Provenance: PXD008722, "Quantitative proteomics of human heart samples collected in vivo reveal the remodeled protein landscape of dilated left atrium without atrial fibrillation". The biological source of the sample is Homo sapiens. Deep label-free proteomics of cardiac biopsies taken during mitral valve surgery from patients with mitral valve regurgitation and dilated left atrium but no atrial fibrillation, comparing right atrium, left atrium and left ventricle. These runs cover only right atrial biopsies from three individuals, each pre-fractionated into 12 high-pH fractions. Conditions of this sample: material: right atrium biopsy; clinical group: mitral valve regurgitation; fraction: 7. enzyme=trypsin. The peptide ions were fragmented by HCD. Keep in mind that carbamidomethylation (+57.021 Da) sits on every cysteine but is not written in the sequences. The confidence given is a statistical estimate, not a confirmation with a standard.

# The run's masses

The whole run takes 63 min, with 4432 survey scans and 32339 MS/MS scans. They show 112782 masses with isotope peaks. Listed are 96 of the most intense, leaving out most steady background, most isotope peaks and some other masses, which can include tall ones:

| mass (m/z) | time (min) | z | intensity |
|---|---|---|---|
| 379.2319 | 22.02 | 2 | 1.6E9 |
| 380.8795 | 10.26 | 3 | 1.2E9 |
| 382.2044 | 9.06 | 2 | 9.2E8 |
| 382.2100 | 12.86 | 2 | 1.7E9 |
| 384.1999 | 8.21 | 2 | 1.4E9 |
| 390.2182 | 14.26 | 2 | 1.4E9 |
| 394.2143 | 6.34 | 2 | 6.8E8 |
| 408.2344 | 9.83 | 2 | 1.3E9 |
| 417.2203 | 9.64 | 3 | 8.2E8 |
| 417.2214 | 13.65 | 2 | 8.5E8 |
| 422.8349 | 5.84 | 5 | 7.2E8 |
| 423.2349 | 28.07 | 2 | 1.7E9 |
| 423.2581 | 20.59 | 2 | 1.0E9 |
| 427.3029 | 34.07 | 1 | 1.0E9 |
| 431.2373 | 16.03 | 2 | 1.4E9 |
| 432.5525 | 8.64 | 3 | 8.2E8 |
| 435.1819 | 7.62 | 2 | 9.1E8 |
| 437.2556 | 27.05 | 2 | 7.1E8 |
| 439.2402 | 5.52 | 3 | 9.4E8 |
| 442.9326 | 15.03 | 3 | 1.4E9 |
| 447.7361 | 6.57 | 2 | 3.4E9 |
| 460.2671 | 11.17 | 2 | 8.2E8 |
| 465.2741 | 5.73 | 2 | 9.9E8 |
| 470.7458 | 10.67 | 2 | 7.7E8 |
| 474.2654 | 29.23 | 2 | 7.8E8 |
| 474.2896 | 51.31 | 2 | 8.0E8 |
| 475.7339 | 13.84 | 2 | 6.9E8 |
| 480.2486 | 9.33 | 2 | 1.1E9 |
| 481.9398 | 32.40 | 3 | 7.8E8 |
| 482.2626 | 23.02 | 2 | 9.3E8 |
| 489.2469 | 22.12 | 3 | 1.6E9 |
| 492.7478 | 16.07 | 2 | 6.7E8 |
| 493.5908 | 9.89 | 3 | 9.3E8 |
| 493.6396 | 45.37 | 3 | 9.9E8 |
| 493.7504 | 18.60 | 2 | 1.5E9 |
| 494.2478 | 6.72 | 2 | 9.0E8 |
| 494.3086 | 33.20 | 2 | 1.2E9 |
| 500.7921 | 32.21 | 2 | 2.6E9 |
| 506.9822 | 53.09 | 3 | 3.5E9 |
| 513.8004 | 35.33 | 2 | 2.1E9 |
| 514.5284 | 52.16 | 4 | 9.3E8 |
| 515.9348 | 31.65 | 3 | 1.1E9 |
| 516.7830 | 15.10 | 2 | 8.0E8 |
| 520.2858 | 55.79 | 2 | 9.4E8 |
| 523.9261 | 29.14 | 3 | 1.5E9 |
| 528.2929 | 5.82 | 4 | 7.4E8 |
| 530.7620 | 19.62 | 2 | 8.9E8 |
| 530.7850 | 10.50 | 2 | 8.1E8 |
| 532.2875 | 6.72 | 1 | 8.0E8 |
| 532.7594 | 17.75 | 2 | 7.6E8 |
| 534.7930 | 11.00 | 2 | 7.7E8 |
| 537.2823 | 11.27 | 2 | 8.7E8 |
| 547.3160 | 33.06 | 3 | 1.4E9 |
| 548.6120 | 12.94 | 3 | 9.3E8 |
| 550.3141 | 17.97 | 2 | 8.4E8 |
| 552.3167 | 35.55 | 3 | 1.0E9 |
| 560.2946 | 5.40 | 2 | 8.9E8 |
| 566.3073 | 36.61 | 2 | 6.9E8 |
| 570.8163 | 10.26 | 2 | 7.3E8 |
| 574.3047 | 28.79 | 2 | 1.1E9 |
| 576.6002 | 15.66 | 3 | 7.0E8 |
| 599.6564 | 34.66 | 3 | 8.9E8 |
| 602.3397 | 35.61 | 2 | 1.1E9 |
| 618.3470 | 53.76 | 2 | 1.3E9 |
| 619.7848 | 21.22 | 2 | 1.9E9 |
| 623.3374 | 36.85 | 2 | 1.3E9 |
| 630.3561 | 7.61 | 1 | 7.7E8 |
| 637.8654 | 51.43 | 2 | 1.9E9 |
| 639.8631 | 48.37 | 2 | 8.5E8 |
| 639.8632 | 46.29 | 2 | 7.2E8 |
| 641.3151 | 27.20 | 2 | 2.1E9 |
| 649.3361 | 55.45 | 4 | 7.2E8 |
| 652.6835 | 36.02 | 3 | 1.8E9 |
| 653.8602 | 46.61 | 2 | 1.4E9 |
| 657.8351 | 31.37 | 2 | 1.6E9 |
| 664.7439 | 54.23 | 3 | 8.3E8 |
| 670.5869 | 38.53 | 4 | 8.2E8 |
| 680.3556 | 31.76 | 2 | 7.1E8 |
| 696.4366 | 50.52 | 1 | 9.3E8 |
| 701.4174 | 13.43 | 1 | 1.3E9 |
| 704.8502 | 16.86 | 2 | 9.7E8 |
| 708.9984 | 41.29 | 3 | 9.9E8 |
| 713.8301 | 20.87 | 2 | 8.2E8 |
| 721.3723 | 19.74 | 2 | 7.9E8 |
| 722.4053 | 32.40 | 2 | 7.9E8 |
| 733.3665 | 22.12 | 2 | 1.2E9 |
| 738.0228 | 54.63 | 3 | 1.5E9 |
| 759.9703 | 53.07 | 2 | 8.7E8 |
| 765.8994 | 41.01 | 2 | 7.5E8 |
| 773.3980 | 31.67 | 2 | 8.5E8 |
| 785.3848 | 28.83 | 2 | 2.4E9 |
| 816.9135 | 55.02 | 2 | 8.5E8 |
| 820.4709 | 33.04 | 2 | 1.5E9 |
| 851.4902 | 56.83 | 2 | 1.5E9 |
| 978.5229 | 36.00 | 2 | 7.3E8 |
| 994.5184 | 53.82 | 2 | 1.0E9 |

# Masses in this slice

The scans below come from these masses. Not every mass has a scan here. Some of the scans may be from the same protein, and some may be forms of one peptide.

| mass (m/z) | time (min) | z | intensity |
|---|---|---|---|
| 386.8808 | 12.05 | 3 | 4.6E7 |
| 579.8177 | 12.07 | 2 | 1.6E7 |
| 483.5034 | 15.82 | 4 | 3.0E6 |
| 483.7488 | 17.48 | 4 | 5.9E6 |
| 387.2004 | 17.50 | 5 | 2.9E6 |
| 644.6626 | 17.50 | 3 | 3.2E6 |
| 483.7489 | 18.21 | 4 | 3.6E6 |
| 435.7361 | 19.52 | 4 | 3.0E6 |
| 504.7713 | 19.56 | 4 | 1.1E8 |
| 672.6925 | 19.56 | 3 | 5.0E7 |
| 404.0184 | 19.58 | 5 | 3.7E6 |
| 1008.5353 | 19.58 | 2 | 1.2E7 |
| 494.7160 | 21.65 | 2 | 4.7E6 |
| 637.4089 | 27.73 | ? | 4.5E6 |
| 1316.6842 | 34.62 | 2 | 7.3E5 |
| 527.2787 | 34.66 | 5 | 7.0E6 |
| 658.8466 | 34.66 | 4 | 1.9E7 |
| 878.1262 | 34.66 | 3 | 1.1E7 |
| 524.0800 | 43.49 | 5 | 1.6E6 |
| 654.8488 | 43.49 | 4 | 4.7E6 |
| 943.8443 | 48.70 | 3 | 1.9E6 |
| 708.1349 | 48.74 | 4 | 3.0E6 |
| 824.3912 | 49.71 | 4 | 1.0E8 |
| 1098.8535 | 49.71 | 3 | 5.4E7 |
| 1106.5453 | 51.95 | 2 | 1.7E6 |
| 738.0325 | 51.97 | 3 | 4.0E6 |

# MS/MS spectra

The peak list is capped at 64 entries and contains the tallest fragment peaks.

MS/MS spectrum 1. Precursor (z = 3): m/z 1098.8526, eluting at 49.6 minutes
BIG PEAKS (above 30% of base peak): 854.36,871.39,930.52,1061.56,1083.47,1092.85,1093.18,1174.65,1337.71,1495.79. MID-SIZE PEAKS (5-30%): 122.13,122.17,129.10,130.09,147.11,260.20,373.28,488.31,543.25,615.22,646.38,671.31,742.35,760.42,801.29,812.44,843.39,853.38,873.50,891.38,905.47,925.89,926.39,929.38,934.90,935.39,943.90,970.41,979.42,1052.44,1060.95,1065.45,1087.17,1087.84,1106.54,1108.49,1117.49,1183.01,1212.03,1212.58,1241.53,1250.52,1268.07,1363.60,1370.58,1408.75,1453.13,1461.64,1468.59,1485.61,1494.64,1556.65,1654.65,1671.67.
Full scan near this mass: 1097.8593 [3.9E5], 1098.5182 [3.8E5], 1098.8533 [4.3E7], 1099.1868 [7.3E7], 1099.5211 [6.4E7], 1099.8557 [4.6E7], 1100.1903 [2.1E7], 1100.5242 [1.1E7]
Peptide: QREEQAEPDGTEDADKSAYLMGLNSADLLK
Assignment confidence: confident, 99%
Source protein: Myosin-6 (MYH6, P13533)
Annotation: 129.10: y1-H2O, 130.09: y1-NH3, 147.11: y1, 260.20: y2, 373.28: y3, 488.31: y4, 543.25: b4, 615.22: internal-PDGTED, 646.38: y6, 671.31: b5, 742.35: b6, 760.42: y7, 812.44: y15++, 843.39: a7, 853.38: b7-H2O, 854.36: b7-NH3, 871.39: b7, 873.50: y8, 891.38: b16-H2O++, 905.47: y17++, 930.52: y9, 934.90: b17-H2O++, 935.39: b17-NH3++, 943.90: b17++, 970.41: b18-H2O++, 979.42: b18++, 1052.44: b19-NH3++, 1060.95: b19++, 1061.56: y10, 1065.45: b9-H2O, 1083.47: b9, 1092.85: precursor-H2O+++, 1093.18: precursor-NH3+++, 1106.54: y21++, 1108.49: b20-H2O++, 1117.49: b20++, 1174.65: y11, 1183.01: b21++, 1212.58: y23++, 1241.53: b11, 1268.07: b23++, 1337.71: y12, 1370.58: b12, 1408.75: y13, 1453.13: b27-NH3++, 1461.64: b27++, 1468.59: b13-NH3, 1485.61: b13, 1495.79: y14, 1556.65: b14, 1654.65: b15-NH3, 1671.67: b15

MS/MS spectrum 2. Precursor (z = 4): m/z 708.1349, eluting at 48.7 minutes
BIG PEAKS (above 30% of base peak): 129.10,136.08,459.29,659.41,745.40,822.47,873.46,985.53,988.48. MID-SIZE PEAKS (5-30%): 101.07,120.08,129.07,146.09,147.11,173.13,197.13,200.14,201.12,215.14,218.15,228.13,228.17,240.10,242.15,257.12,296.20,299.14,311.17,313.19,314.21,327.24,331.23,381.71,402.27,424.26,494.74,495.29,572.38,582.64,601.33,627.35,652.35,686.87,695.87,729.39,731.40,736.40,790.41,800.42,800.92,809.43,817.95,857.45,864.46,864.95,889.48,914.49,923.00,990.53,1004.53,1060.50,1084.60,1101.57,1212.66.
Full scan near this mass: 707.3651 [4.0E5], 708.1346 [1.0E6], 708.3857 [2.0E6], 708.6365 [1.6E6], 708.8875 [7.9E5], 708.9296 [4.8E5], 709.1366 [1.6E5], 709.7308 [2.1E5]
Peptide: VKVGNEYVTKGQSVQQVYYSIGALAK
Assignment confidence: confident, 99%
Source protein: Myosin-6 (MYH6, P13533)
Annotation: 101.07: imm. Q, 129.07: internal-GA, 129.10: y1-H2O, 136.08: imm. Y, 147.11: y1, 200.14: y2-H2O, 201.12: y2-NH3, 218.15: y2, 228.13: internal-VQ, 228.17: b2, 242.15: internal-IGA, 257.12: internal-QQ, 313.19: internal-GALA, 314.21: y3-NH3, 327.24: b3, 331.23: y3, 402.27: y4, 459.29: y5, 572.38: y6, 582.64: b16+++, 627.35: b6, 652.35: b12++, 659.41: y7, 686.87: b13-H2O++, 695.87: b13++, 736.40: b14-H2O++, 745.40: b14++, 790.41: b7, 800.42: b15-H2O++, 800.92: b15-NH3++, 809.43: b15++, 822.47: y8, 864.46: b16-H2O++, 864.95: b16-NH3++, 873.46: b16++, 889.48: b8, 914.49: b17-NH3++, 923.00: b17++, 985.53: y9, 990.53: b9, 1004.53: b18++, 1084.60: y10, 1212.66: y11

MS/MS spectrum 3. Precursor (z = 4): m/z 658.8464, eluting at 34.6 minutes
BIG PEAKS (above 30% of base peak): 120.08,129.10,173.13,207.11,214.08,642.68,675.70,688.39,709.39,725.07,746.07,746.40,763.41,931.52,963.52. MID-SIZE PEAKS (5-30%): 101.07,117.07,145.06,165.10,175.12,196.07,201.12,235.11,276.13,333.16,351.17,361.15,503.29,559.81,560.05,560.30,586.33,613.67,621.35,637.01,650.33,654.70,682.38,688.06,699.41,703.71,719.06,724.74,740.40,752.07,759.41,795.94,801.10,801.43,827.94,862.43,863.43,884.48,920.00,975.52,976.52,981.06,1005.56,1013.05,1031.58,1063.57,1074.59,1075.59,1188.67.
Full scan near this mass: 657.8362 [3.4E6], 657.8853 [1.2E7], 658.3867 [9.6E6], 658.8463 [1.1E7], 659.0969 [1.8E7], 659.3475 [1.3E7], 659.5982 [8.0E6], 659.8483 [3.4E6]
Peptide: GSSFQTVSALHRENLNKLM[Oxidation]TNLR
Assignment confidence: confident, 99%
Source protein: Myosin-6 (MYH6, P13533) (or a close relative)
Annotation: 101.07: imm. Q, 117.07: a2, 120.08: imm. F, 145.06: b2, 173.13: internal-TV-CO, 175.12: y1, 201.12: internal-TV, 207.11: internal-SF-CO, 214.08: b3-H2O, 235.11: internal-SF, 276.13: internal-FQ, 361.15: b4-H2O, 503.29: y4, 586.33: y5-CH4SO, 613.67: y15+++, 642.68: y16+++, 650.33: y5, 675.70: y17+++, 699.41: y6-CH4SO, 709.39: y18+++, 752.07: y19+++, 759.41: y12++, 763.41: y6, 795.94: y13-CH4SO++, 801.10: y20+++, 801.43: y20+++ 13C, 827.94: y13++, 862.43: b16-H2O++, 884.48: y14++, 920.00: y15++, 931.52: y16-CH4SO++, 963.52: y16++, 981.06: y17-CH4SO++, 1005.56: y8, 1013.05: y17++, 1031.58: y18-CH4SO++, 1063.57: y18++

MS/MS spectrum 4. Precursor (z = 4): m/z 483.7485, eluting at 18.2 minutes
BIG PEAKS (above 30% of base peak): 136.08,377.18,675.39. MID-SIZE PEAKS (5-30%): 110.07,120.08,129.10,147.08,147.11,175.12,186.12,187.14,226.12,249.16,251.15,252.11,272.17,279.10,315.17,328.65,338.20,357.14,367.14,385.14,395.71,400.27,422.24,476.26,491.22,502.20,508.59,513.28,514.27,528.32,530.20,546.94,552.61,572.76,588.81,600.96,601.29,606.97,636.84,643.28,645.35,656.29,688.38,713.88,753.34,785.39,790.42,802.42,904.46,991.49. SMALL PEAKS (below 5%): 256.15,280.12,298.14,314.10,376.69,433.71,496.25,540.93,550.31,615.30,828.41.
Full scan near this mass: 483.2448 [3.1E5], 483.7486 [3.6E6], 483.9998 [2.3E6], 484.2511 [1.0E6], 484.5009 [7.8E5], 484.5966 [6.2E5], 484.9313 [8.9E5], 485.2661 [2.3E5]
Peptide: LYDNHLGKSNN[Deamidated]FQKPR
Assignment confidence: confident, 99%
Source protein: Myosin-6 (MYH6, P13533)
Annotation: 110.07: imm. H, 120.08: imm. F, 136.08: imm. Y, 175.12: y1, 186.12: internal-GK, 249.16: a2, 251.15: internal-HL, 252.11: internal-NH, 256.15: y4-NH3++, 272.17: y2, 279.10: internal-YD, 338.20: y5++, 367.14: internal-DNH, 395.71: y6++, 400.27: y3, 476.26: y12+++, 496.25: y8++, 514.27: y13+++, 528.32: y4, 530.20: internal-YDNH, 552.61: y14+++, 588.81: y10++, 606.97: y15+++, 636.84: y11-NH3++, 643.28: b5, 645.35: y11++, 675.39: y5, 713.88: y12++, 790.42: y6, 904.46: y7, 991.49: y8

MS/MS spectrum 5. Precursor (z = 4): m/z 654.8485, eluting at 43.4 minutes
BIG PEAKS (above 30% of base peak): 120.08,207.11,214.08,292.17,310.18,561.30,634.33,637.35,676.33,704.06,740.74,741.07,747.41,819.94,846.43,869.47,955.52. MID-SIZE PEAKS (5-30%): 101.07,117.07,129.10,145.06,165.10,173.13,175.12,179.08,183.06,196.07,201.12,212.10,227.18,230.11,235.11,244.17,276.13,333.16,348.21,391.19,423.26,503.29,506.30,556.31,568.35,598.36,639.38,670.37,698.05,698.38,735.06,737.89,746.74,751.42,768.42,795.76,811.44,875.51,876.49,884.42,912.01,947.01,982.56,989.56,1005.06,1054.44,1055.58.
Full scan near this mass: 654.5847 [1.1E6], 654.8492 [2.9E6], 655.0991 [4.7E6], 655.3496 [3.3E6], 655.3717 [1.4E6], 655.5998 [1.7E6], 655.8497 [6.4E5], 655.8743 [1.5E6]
Against scan 3, this peptide measures about 15.99 Da lighter. Recurring here: that scan's b2, y1 and y4. Shifted by that mass, divided by the ion's charge: scan 3's y5 to 634.33, y6 to 747.41, y8 to 989.56, y12++ to 751.42, y13++ to 819.94.
Peptide: GSSFQTVSALHRENLNKLMTNLR
Assignment confidence: confident, 99%
Source protein: Myosin-6 (MYH6, P13533) (or a close relative)
Annotation: 101.07: imm. Q, 117.07: a2, 120.08: imm. F, 145.06: b2, 173.13: internal-TV-CO, 175.12: y1, 201.12: internal-TV, 207.11: internal-SF-CO, 212.10: internal-QT-H2O, 214.08: b3-H2O, 230.11: internal-QT, 235.11: internal-SF, 276.13: internal-FQ, 503.29: y4, 634.33: y5, 637.35: y16+++, 670.37: y17+++, 704.06: y18+++, 746.74: y19+++, 747.41: y6, 751.42: y12++, 795.76: y20+++, 811.44: y13-NH3++, 819.94: y13++, 875.51: y7, 876.49: y14++, 912.01: y15++, 947.01: y16-NH3++, 955.52: y16++, 989.56: y8, 1005.06: y17++, 1055.58: y18++

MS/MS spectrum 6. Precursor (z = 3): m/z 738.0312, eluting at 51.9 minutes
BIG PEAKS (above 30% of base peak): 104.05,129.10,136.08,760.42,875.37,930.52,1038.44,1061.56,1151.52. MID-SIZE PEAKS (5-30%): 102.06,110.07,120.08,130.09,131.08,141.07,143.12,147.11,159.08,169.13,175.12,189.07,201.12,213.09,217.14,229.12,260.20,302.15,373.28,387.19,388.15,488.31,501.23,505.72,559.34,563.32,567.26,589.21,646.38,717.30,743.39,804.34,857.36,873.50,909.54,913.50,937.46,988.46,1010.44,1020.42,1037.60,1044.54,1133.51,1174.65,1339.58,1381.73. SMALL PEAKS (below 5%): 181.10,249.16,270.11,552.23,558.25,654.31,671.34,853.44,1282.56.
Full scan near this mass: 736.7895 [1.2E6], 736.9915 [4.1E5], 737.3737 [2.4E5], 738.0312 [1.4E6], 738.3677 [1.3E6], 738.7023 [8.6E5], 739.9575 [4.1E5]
Relative to scan 1, the neutral mass is about 1082.46 Da lighter. Recurring here: scan 1's y3, y4, y6, y7, y8, y9, y10 and y11. Moved by the same mass: that scan's b15 to 589.21 (b6 here).
Peptide: GTEDADKSAYLMGLNSADLLK
Assignment confidence: confident, 99%
Source protein: Myosin-6 (MYH6, P13533)
Annotation: 102.06: imm. E, 104.05: imm. M, 129.10: y1-H2O, 130.09: y1-NH3, 131.08: a2, 136.08: imm. Y, 141.07: b2-H2O, 147.11: y1, 159.08: b2, 189.07: internal-MG, 201.12: internal-DL-CO, 229.12: internal-DL, 260.20: y2, 270.11: b3-H2O, 302.15: internal-LMG, 373.28: y3, 387.19: internal-SADL, 388.15: internal-NSAD, 488.31: y4, 559.34: y5, 567.26: b11-H2O++, 589.21: b6, 646.38: y6, 717.30: b7, 743.39: y7-NH3, 760.42: y7, 804.34: b8, 857.36: b9-H2O, 873.50: y8, 875.37: b9, 913.50: y9-NH3, 930.52: y9, 1010.44: a10, 1020.42: b10-H2O, 1038.44: b10, 1044.54: y10-NH3, 1061.56: y10, 1133.51: b11-H2O, 1151.52: b11, 1174.65: y11, 1282.56: b12, 1339.58: b13

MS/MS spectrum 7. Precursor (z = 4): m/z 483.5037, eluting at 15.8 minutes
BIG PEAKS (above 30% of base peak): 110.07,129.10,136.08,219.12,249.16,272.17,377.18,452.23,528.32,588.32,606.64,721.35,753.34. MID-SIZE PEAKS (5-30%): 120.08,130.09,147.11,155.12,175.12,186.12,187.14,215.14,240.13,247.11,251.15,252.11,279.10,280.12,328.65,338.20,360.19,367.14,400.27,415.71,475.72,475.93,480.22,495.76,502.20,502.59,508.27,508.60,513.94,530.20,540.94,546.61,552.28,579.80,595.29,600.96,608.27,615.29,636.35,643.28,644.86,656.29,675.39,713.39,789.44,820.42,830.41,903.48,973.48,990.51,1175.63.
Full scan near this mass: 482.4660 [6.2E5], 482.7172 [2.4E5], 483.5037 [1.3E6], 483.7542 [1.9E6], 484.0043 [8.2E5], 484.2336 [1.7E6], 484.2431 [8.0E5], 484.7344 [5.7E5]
Compared with scan 4, the neutral mass is about 0.98 Da lighter. The peaks in common include that scan's b5, y1, y2, y3, y4, y5 and y5++. Moved by the same mass, divided by the ion's charge: that scan's y6 to 789.44, y7 to 903.48, y8 to 990.51, y8++ to 495.76, y10++ to 588.32.
Peptide: LYDNHLGKSNNFQKPR
Assignment confidence: confident, 99%
Source protein: Myosin-6 (MYH6, P13533)
Annotation: 110.07: imm. H, 120.08: imm. F, 136.08: imm. Y, 175.12: y1, 186.12: internal-GK, 249.16: a2, 251.15: internal-HL, 252.11: internal-NH, 272.17: y2, 279.10: internal-YD, 338.20: y5++, 367.14: internal-DNH, 400.27: y3, 475.93: y12+++, 480.22: internal-DNHL, 495.76: y8++, 513.94: y13+++, 528.32: y4, 530.20: internal-YDNH, 552.28: y14+++, 579.80: y10-NH3++, 588.32: y10++, 606.64: y15+++, 615.29: a5, 636.35: y11-NH3++, 643.28: b5, 644.86: y11++, 675.39: y5, 713.39: y12++, 789.44: y6, 903.48: y7, 973.48: y8-NH3, 990.51: y8, 1175.63: y10
Probably mixed in: M[Oxidation]VLSNMEK, charge 2, m/z 484.23; its peaks: 147.11: y1, 247.11: b2, 360.19: b3, 608.27: y5, 721.35: y6, 820.42: y7

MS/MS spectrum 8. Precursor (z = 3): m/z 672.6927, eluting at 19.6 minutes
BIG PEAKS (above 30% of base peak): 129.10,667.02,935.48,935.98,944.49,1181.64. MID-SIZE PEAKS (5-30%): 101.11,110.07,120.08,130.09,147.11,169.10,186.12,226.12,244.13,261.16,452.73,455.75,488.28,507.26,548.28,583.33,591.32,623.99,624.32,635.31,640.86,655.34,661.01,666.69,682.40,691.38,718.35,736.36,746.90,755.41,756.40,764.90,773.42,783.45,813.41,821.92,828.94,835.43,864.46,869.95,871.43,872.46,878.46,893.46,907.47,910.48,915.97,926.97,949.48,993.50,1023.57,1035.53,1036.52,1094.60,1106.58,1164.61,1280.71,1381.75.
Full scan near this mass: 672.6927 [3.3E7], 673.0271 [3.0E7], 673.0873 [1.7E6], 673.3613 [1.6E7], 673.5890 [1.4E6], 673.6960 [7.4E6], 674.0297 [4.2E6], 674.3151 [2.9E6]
Peptide: KGSSFQTVSALHRENLNK
Assignment confidence: confident, 99%
Source protein: Myosin-6 (MYH6, P13533) (or a close relative)
Annotation: 101.11: a1, 110.07: imm. H, 120.08: imm. F, 129.10: y1-H2O, 130.09: y1-NH3, 147.11: y1, 169.10: b2-NH3, 186.12: b2, 244.13: y2-NH3, 261.16: y2, 452.73: b9-H2O++, 455.75: y7++, 488.28: y4, 507.26: b5, 591.32: y10++, 635.31: b6, 640.86: y11++, 666.69: precursor-H2O+++, 667.02: precursor-NH3+++, 691.38: y12++, 718.35: b7-H2O, 736.36: b7, 746.90: y13-NH3++, 755.41: y13++, 756.40: y6-NH3, 764.90: b14++, 773.42: y6, 813.41: b15-NH3++, 821.92: b15++, 828.94: y14++, 835.43: b8, 869.95: b16-NH3++, 872.46: y15++, 878.46: b16++, 893.46: y7-NH3, 907.47: y16-NH3++, 910.48: y7, 915.97: y16++, 926.97: b17-NH3++, 935.48: b17++, 935.98: y17-NH3++, 944.49: y17++, 993.50: b10, 1023.57: y8, 1094.60: y9, 1106.58: b11, 1164.61: y10-NH3, 1181.64: y10, 1280.71: y11, 1381.75: y12

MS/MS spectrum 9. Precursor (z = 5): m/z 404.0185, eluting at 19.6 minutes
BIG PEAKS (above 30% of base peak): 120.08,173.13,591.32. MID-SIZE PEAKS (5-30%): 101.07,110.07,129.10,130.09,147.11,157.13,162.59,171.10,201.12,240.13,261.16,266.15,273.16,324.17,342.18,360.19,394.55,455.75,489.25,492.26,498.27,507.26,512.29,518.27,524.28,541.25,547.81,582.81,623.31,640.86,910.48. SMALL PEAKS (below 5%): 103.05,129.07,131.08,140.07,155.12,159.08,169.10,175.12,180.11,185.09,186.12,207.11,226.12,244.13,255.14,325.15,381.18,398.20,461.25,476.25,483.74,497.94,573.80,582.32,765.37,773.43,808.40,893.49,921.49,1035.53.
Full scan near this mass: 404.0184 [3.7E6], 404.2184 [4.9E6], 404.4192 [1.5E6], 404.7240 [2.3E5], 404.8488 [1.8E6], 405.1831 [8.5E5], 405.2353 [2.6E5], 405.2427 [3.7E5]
The same neutral mass as scan 8, in a different charge state and at about the same time. The peaks in common include scan 8's b5, y1, y2, y6, y7, y7++, y10++ and y11++.
Peptide: KGSSFQTVSALHRENLNK
Assignment confidence: confident, 99%
Source protein: Myosin-6 (MYH6, P13533) (or a close relative)
Annotation: 101.07: imm. Q, 110.07: imm. H, 120.08: imm. F, 129.10: y1-H2O, 130.09: y1-NH3, 131.08: y2++, 147.11: y1, 159.08: internal-SA, 169.10: b2-NH3, 173.13: internal-TV-CO, 186.12: b2, 201.12: internal-TV, 244.13: y2-NH3, 255.14: b3-H2O, 261.16: y2, 273.16: b3, 342.18: b4-H2O, 360.19: b4, 394.55: y10+++, 455.75: y7++, 476.25: internal-FQTV, 489.25: b5-H2O, 507.26: b5, 512.29: y8++, 547.81: y9++, 582.32: y10-H2O++, 582.81: y10-NH3++, 591.32: y10++, 640.86: y11++, 773.43: y6, 910.48: y7

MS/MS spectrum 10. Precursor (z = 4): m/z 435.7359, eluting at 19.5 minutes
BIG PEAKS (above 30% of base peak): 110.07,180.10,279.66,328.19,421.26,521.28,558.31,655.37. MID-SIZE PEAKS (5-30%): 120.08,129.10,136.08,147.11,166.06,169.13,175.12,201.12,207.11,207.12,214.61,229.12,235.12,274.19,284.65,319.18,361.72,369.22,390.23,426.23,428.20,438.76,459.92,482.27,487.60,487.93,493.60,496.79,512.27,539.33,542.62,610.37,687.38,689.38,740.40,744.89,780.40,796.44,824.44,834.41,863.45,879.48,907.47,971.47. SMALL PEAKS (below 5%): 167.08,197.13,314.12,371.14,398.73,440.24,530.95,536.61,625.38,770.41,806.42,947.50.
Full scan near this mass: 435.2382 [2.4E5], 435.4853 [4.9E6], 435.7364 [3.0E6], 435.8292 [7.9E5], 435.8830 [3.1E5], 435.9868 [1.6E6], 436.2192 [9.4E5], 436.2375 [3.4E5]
Peptide: LM[Oxidation]TNLRTTHPHFVR via the M+1 peak
Assignment confidence: confident, 99%
Source protein: Myosin-6 (MYH6, P13533)
Annotation: 110.07: imm. H, 120.08: imm. F, 175.12: y1, 197.13: b2-CH4SO, 207.12: internal-HP-CO, 235.12: internal-HP, 274.19: y2, 279.66: y4++, 328.19: y5++, 421.26: y3, 459.92: y11+++, 493.60: y12+++, 542.62: y13+++, 558.31: y4, 655.37: y5, 689.38: y11++, 947.50: b8

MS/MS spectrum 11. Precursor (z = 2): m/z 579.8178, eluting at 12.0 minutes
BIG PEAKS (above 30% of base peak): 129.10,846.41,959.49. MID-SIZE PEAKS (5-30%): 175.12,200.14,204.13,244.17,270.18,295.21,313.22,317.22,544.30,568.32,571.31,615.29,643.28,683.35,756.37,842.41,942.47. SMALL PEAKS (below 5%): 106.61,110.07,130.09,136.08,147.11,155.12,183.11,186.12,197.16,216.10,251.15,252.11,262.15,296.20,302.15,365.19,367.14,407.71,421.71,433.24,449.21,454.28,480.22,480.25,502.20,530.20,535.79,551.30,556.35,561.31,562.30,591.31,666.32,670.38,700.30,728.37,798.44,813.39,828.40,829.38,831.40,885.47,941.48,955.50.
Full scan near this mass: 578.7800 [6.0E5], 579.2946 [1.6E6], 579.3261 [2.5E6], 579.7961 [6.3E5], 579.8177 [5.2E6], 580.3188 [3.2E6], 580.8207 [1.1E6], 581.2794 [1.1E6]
Peptide: AKLYDNHLGK
Assignment confidence: confident, 99%
Source protein: Myosin-6 (MYH6, P13533)
Annotation: 110.07: imm. H, 129.10: y1-H2O, 130.09: y1-NH3, 136.08: imm. Y, 147.11: y1, 183.11: b2-NH3, 186.12: y2-H2O, 200.14: b2, 204.13: y2, 251.15: internal-HL, 252.11: internal-NH, 295.21: b3-H2O, 296.20: b3-NH3, 313.22: b3, 317.22: y3, 365.19: internal-NHL, 367.14: internal-DNH, 421.71: b7++, 454.28: y4, 480.22: internal-DNHL, 480.25: y8++, 530.20: internal-YDNH, 535.79: y9-NH3++, 544.30: y9++, 551.30: y5-NH3, 568.32: y5, 571.31: precursor-NH3++, 591.31: b5, 666.32: y6-NH3, 683.35: y6, 828.40: y7-H2O, 829.38: y7-NH3, 842.41: b7, 846.41: y7, 941.48: y8-H2O, 942.47: y8-NH3, 955.50: b8, 959.49: y8

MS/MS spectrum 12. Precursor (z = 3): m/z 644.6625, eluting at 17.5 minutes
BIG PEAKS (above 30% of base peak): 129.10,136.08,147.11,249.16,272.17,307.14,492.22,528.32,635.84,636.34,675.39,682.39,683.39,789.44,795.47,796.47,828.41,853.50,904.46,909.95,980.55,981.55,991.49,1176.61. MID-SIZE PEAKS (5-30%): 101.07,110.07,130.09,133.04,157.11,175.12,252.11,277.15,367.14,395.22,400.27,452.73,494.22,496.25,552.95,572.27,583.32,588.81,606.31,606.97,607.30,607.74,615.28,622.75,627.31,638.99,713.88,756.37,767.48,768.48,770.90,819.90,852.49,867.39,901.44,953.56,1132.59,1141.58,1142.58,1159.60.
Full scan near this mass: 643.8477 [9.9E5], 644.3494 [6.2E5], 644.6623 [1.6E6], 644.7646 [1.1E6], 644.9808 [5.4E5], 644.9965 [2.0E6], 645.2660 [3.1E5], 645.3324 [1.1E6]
Same neutral mass as scan 4, in a different charge state. A modification may sit on another residue here, which would move the fragments between the two sites. Shared peaks include that scan's y4, y5, y7, y8, y8++, y10++, y12++ and y15+++.
Peptide: LYDNHLGKSN[Deamidated]NFQKPR
Assignment confidence: confident, 99%
Source protein: Myosin-6 (MYH6, P13533)
Annotation: 101.07: imm. Q, 110.07: imm. H, 136.08: imm. Y, 157.11: y1-H2O, 175.12: y1, 249.16: a2, 252.11: internal-NH, 272.17: y2, 277.15: b2, 367.14: internal-DNH, 395.22: y6++, 400.27: y3, 452.73: y7++, 496.25: y8++, 528.32: y4, 572.27: b10++, 588.81: y10++, 606.97: y15+++, 607.30: y15+++ 13C, 638.99: precursor-NH3+++, 675.39: y5, 713.88: y12++, 756.37: b6, 770.90: y13++, 789.44: y6, 819.90: y14-NH3++, 828.41: y14++, 901.44: y15-NH3++, 904.46: y7, 909.95: y15++, 991.49: y8, 1176.61: y10

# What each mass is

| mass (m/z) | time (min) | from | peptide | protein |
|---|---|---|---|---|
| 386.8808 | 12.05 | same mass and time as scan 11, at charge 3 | AKLYDNHLGK | MYH6 |
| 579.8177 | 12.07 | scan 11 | AKLYDNHLGK | MYH6 |
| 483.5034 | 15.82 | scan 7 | LYDNHLGKSNNFQKPR | MYH6 |
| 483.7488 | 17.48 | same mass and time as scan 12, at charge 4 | LYDNHLGKSN[Deamidated]NFQKPR | MYH6 |
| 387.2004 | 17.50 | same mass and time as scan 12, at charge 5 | LYDNHLGKSN[Deamidated]NFQKPR | MYH6 |
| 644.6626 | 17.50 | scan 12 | LYDNHLGKSN[Deamidated]NFQKPR | MYH6 |
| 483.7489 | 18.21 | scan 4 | LYDNHLGKSNN[Deamidated]FQKPR | MYH6 |
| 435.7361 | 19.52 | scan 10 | LM[Oxidation]TNLRTTHPHFVR via the M+1 peak | MYH6 |
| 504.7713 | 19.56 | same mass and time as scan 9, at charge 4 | KGSSFQTVSALHRENLNK | MYH6 (or a close relative) |
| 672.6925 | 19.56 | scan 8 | KGSSFQTVSALHRENLNK | MYH6 (or a close relative) |
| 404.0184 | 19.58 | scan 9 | KGSSFQTVSALHRENLNK | MYH6 (or a close relative) |
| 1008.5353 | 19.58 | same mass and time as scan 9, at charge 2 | KGSSFQTVSALHRENLNK | MYH6 (or a close relative) |
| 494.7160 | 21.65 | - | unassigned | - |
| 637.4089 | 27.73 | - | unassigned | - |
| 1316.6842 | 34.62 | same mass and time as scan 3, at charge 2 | GSSFQTVSALHRENLNKLM[Oxidation]TNLR | MYH6 (or a close relative) |
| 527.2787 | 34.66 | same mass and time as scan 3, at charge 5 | GSSFQTVSALHRENLNKLM[Oxidation]TNLR | MYH6 (or a close relative) |
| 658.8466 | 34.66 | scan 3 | GSSFQTVSALHRENLNKLM[Oxidation]TNLR | MYH6 (or a close relative) |
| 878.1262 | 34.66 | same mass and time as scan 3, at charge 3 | GSSFQTVSALHRENLNKLM[Oxidation]TNLR | MYH6 (or a close relative) |
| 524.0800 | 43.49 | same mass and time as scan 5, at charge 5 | GSSFQTVSALHRENLNKLMTNLR | MYH6 (or a close relative) |
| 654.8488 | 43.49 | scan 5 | GSSFQTVSALHRENLNKLMTNLR | MYH6 (or a close relative) |
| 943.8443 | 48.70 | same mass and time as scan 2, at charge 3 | VKVGNEYVTKGQSVQQVYYSIGALAK | MYH6 |
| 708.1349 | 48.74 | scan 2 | VKVGNEYVTKGQSVQQVYYSIGALAK | MYH6 |
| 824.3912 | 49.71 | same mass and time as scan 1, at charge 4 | QREEQAEPDGTEDADKSAYLMGLNSADLLK | MYH6 |
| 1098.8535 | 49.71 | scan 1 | QREEQAEPDGTEDADKSAYLMGLNSADLLK | MYH6 |
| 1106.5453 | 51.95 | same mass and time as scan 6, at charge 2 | GTEDADKSAYLMGLNSADLLK | MYH6 |
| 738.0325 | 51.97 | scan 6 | GTEDADKSAYLMGLNSADLLK | MYH6 |

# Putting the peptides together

- Scans 1, 2, 3, 4, 5, 6, 7, 8, 9, 10, 11 and 12: 8 peptides of Myosin-6 (MYH6, P13533). These scans cover residues 369-398, 405-430, 551-568 and 642-673 of its 1939 residues. 2 of the peptides could also come from a close relative.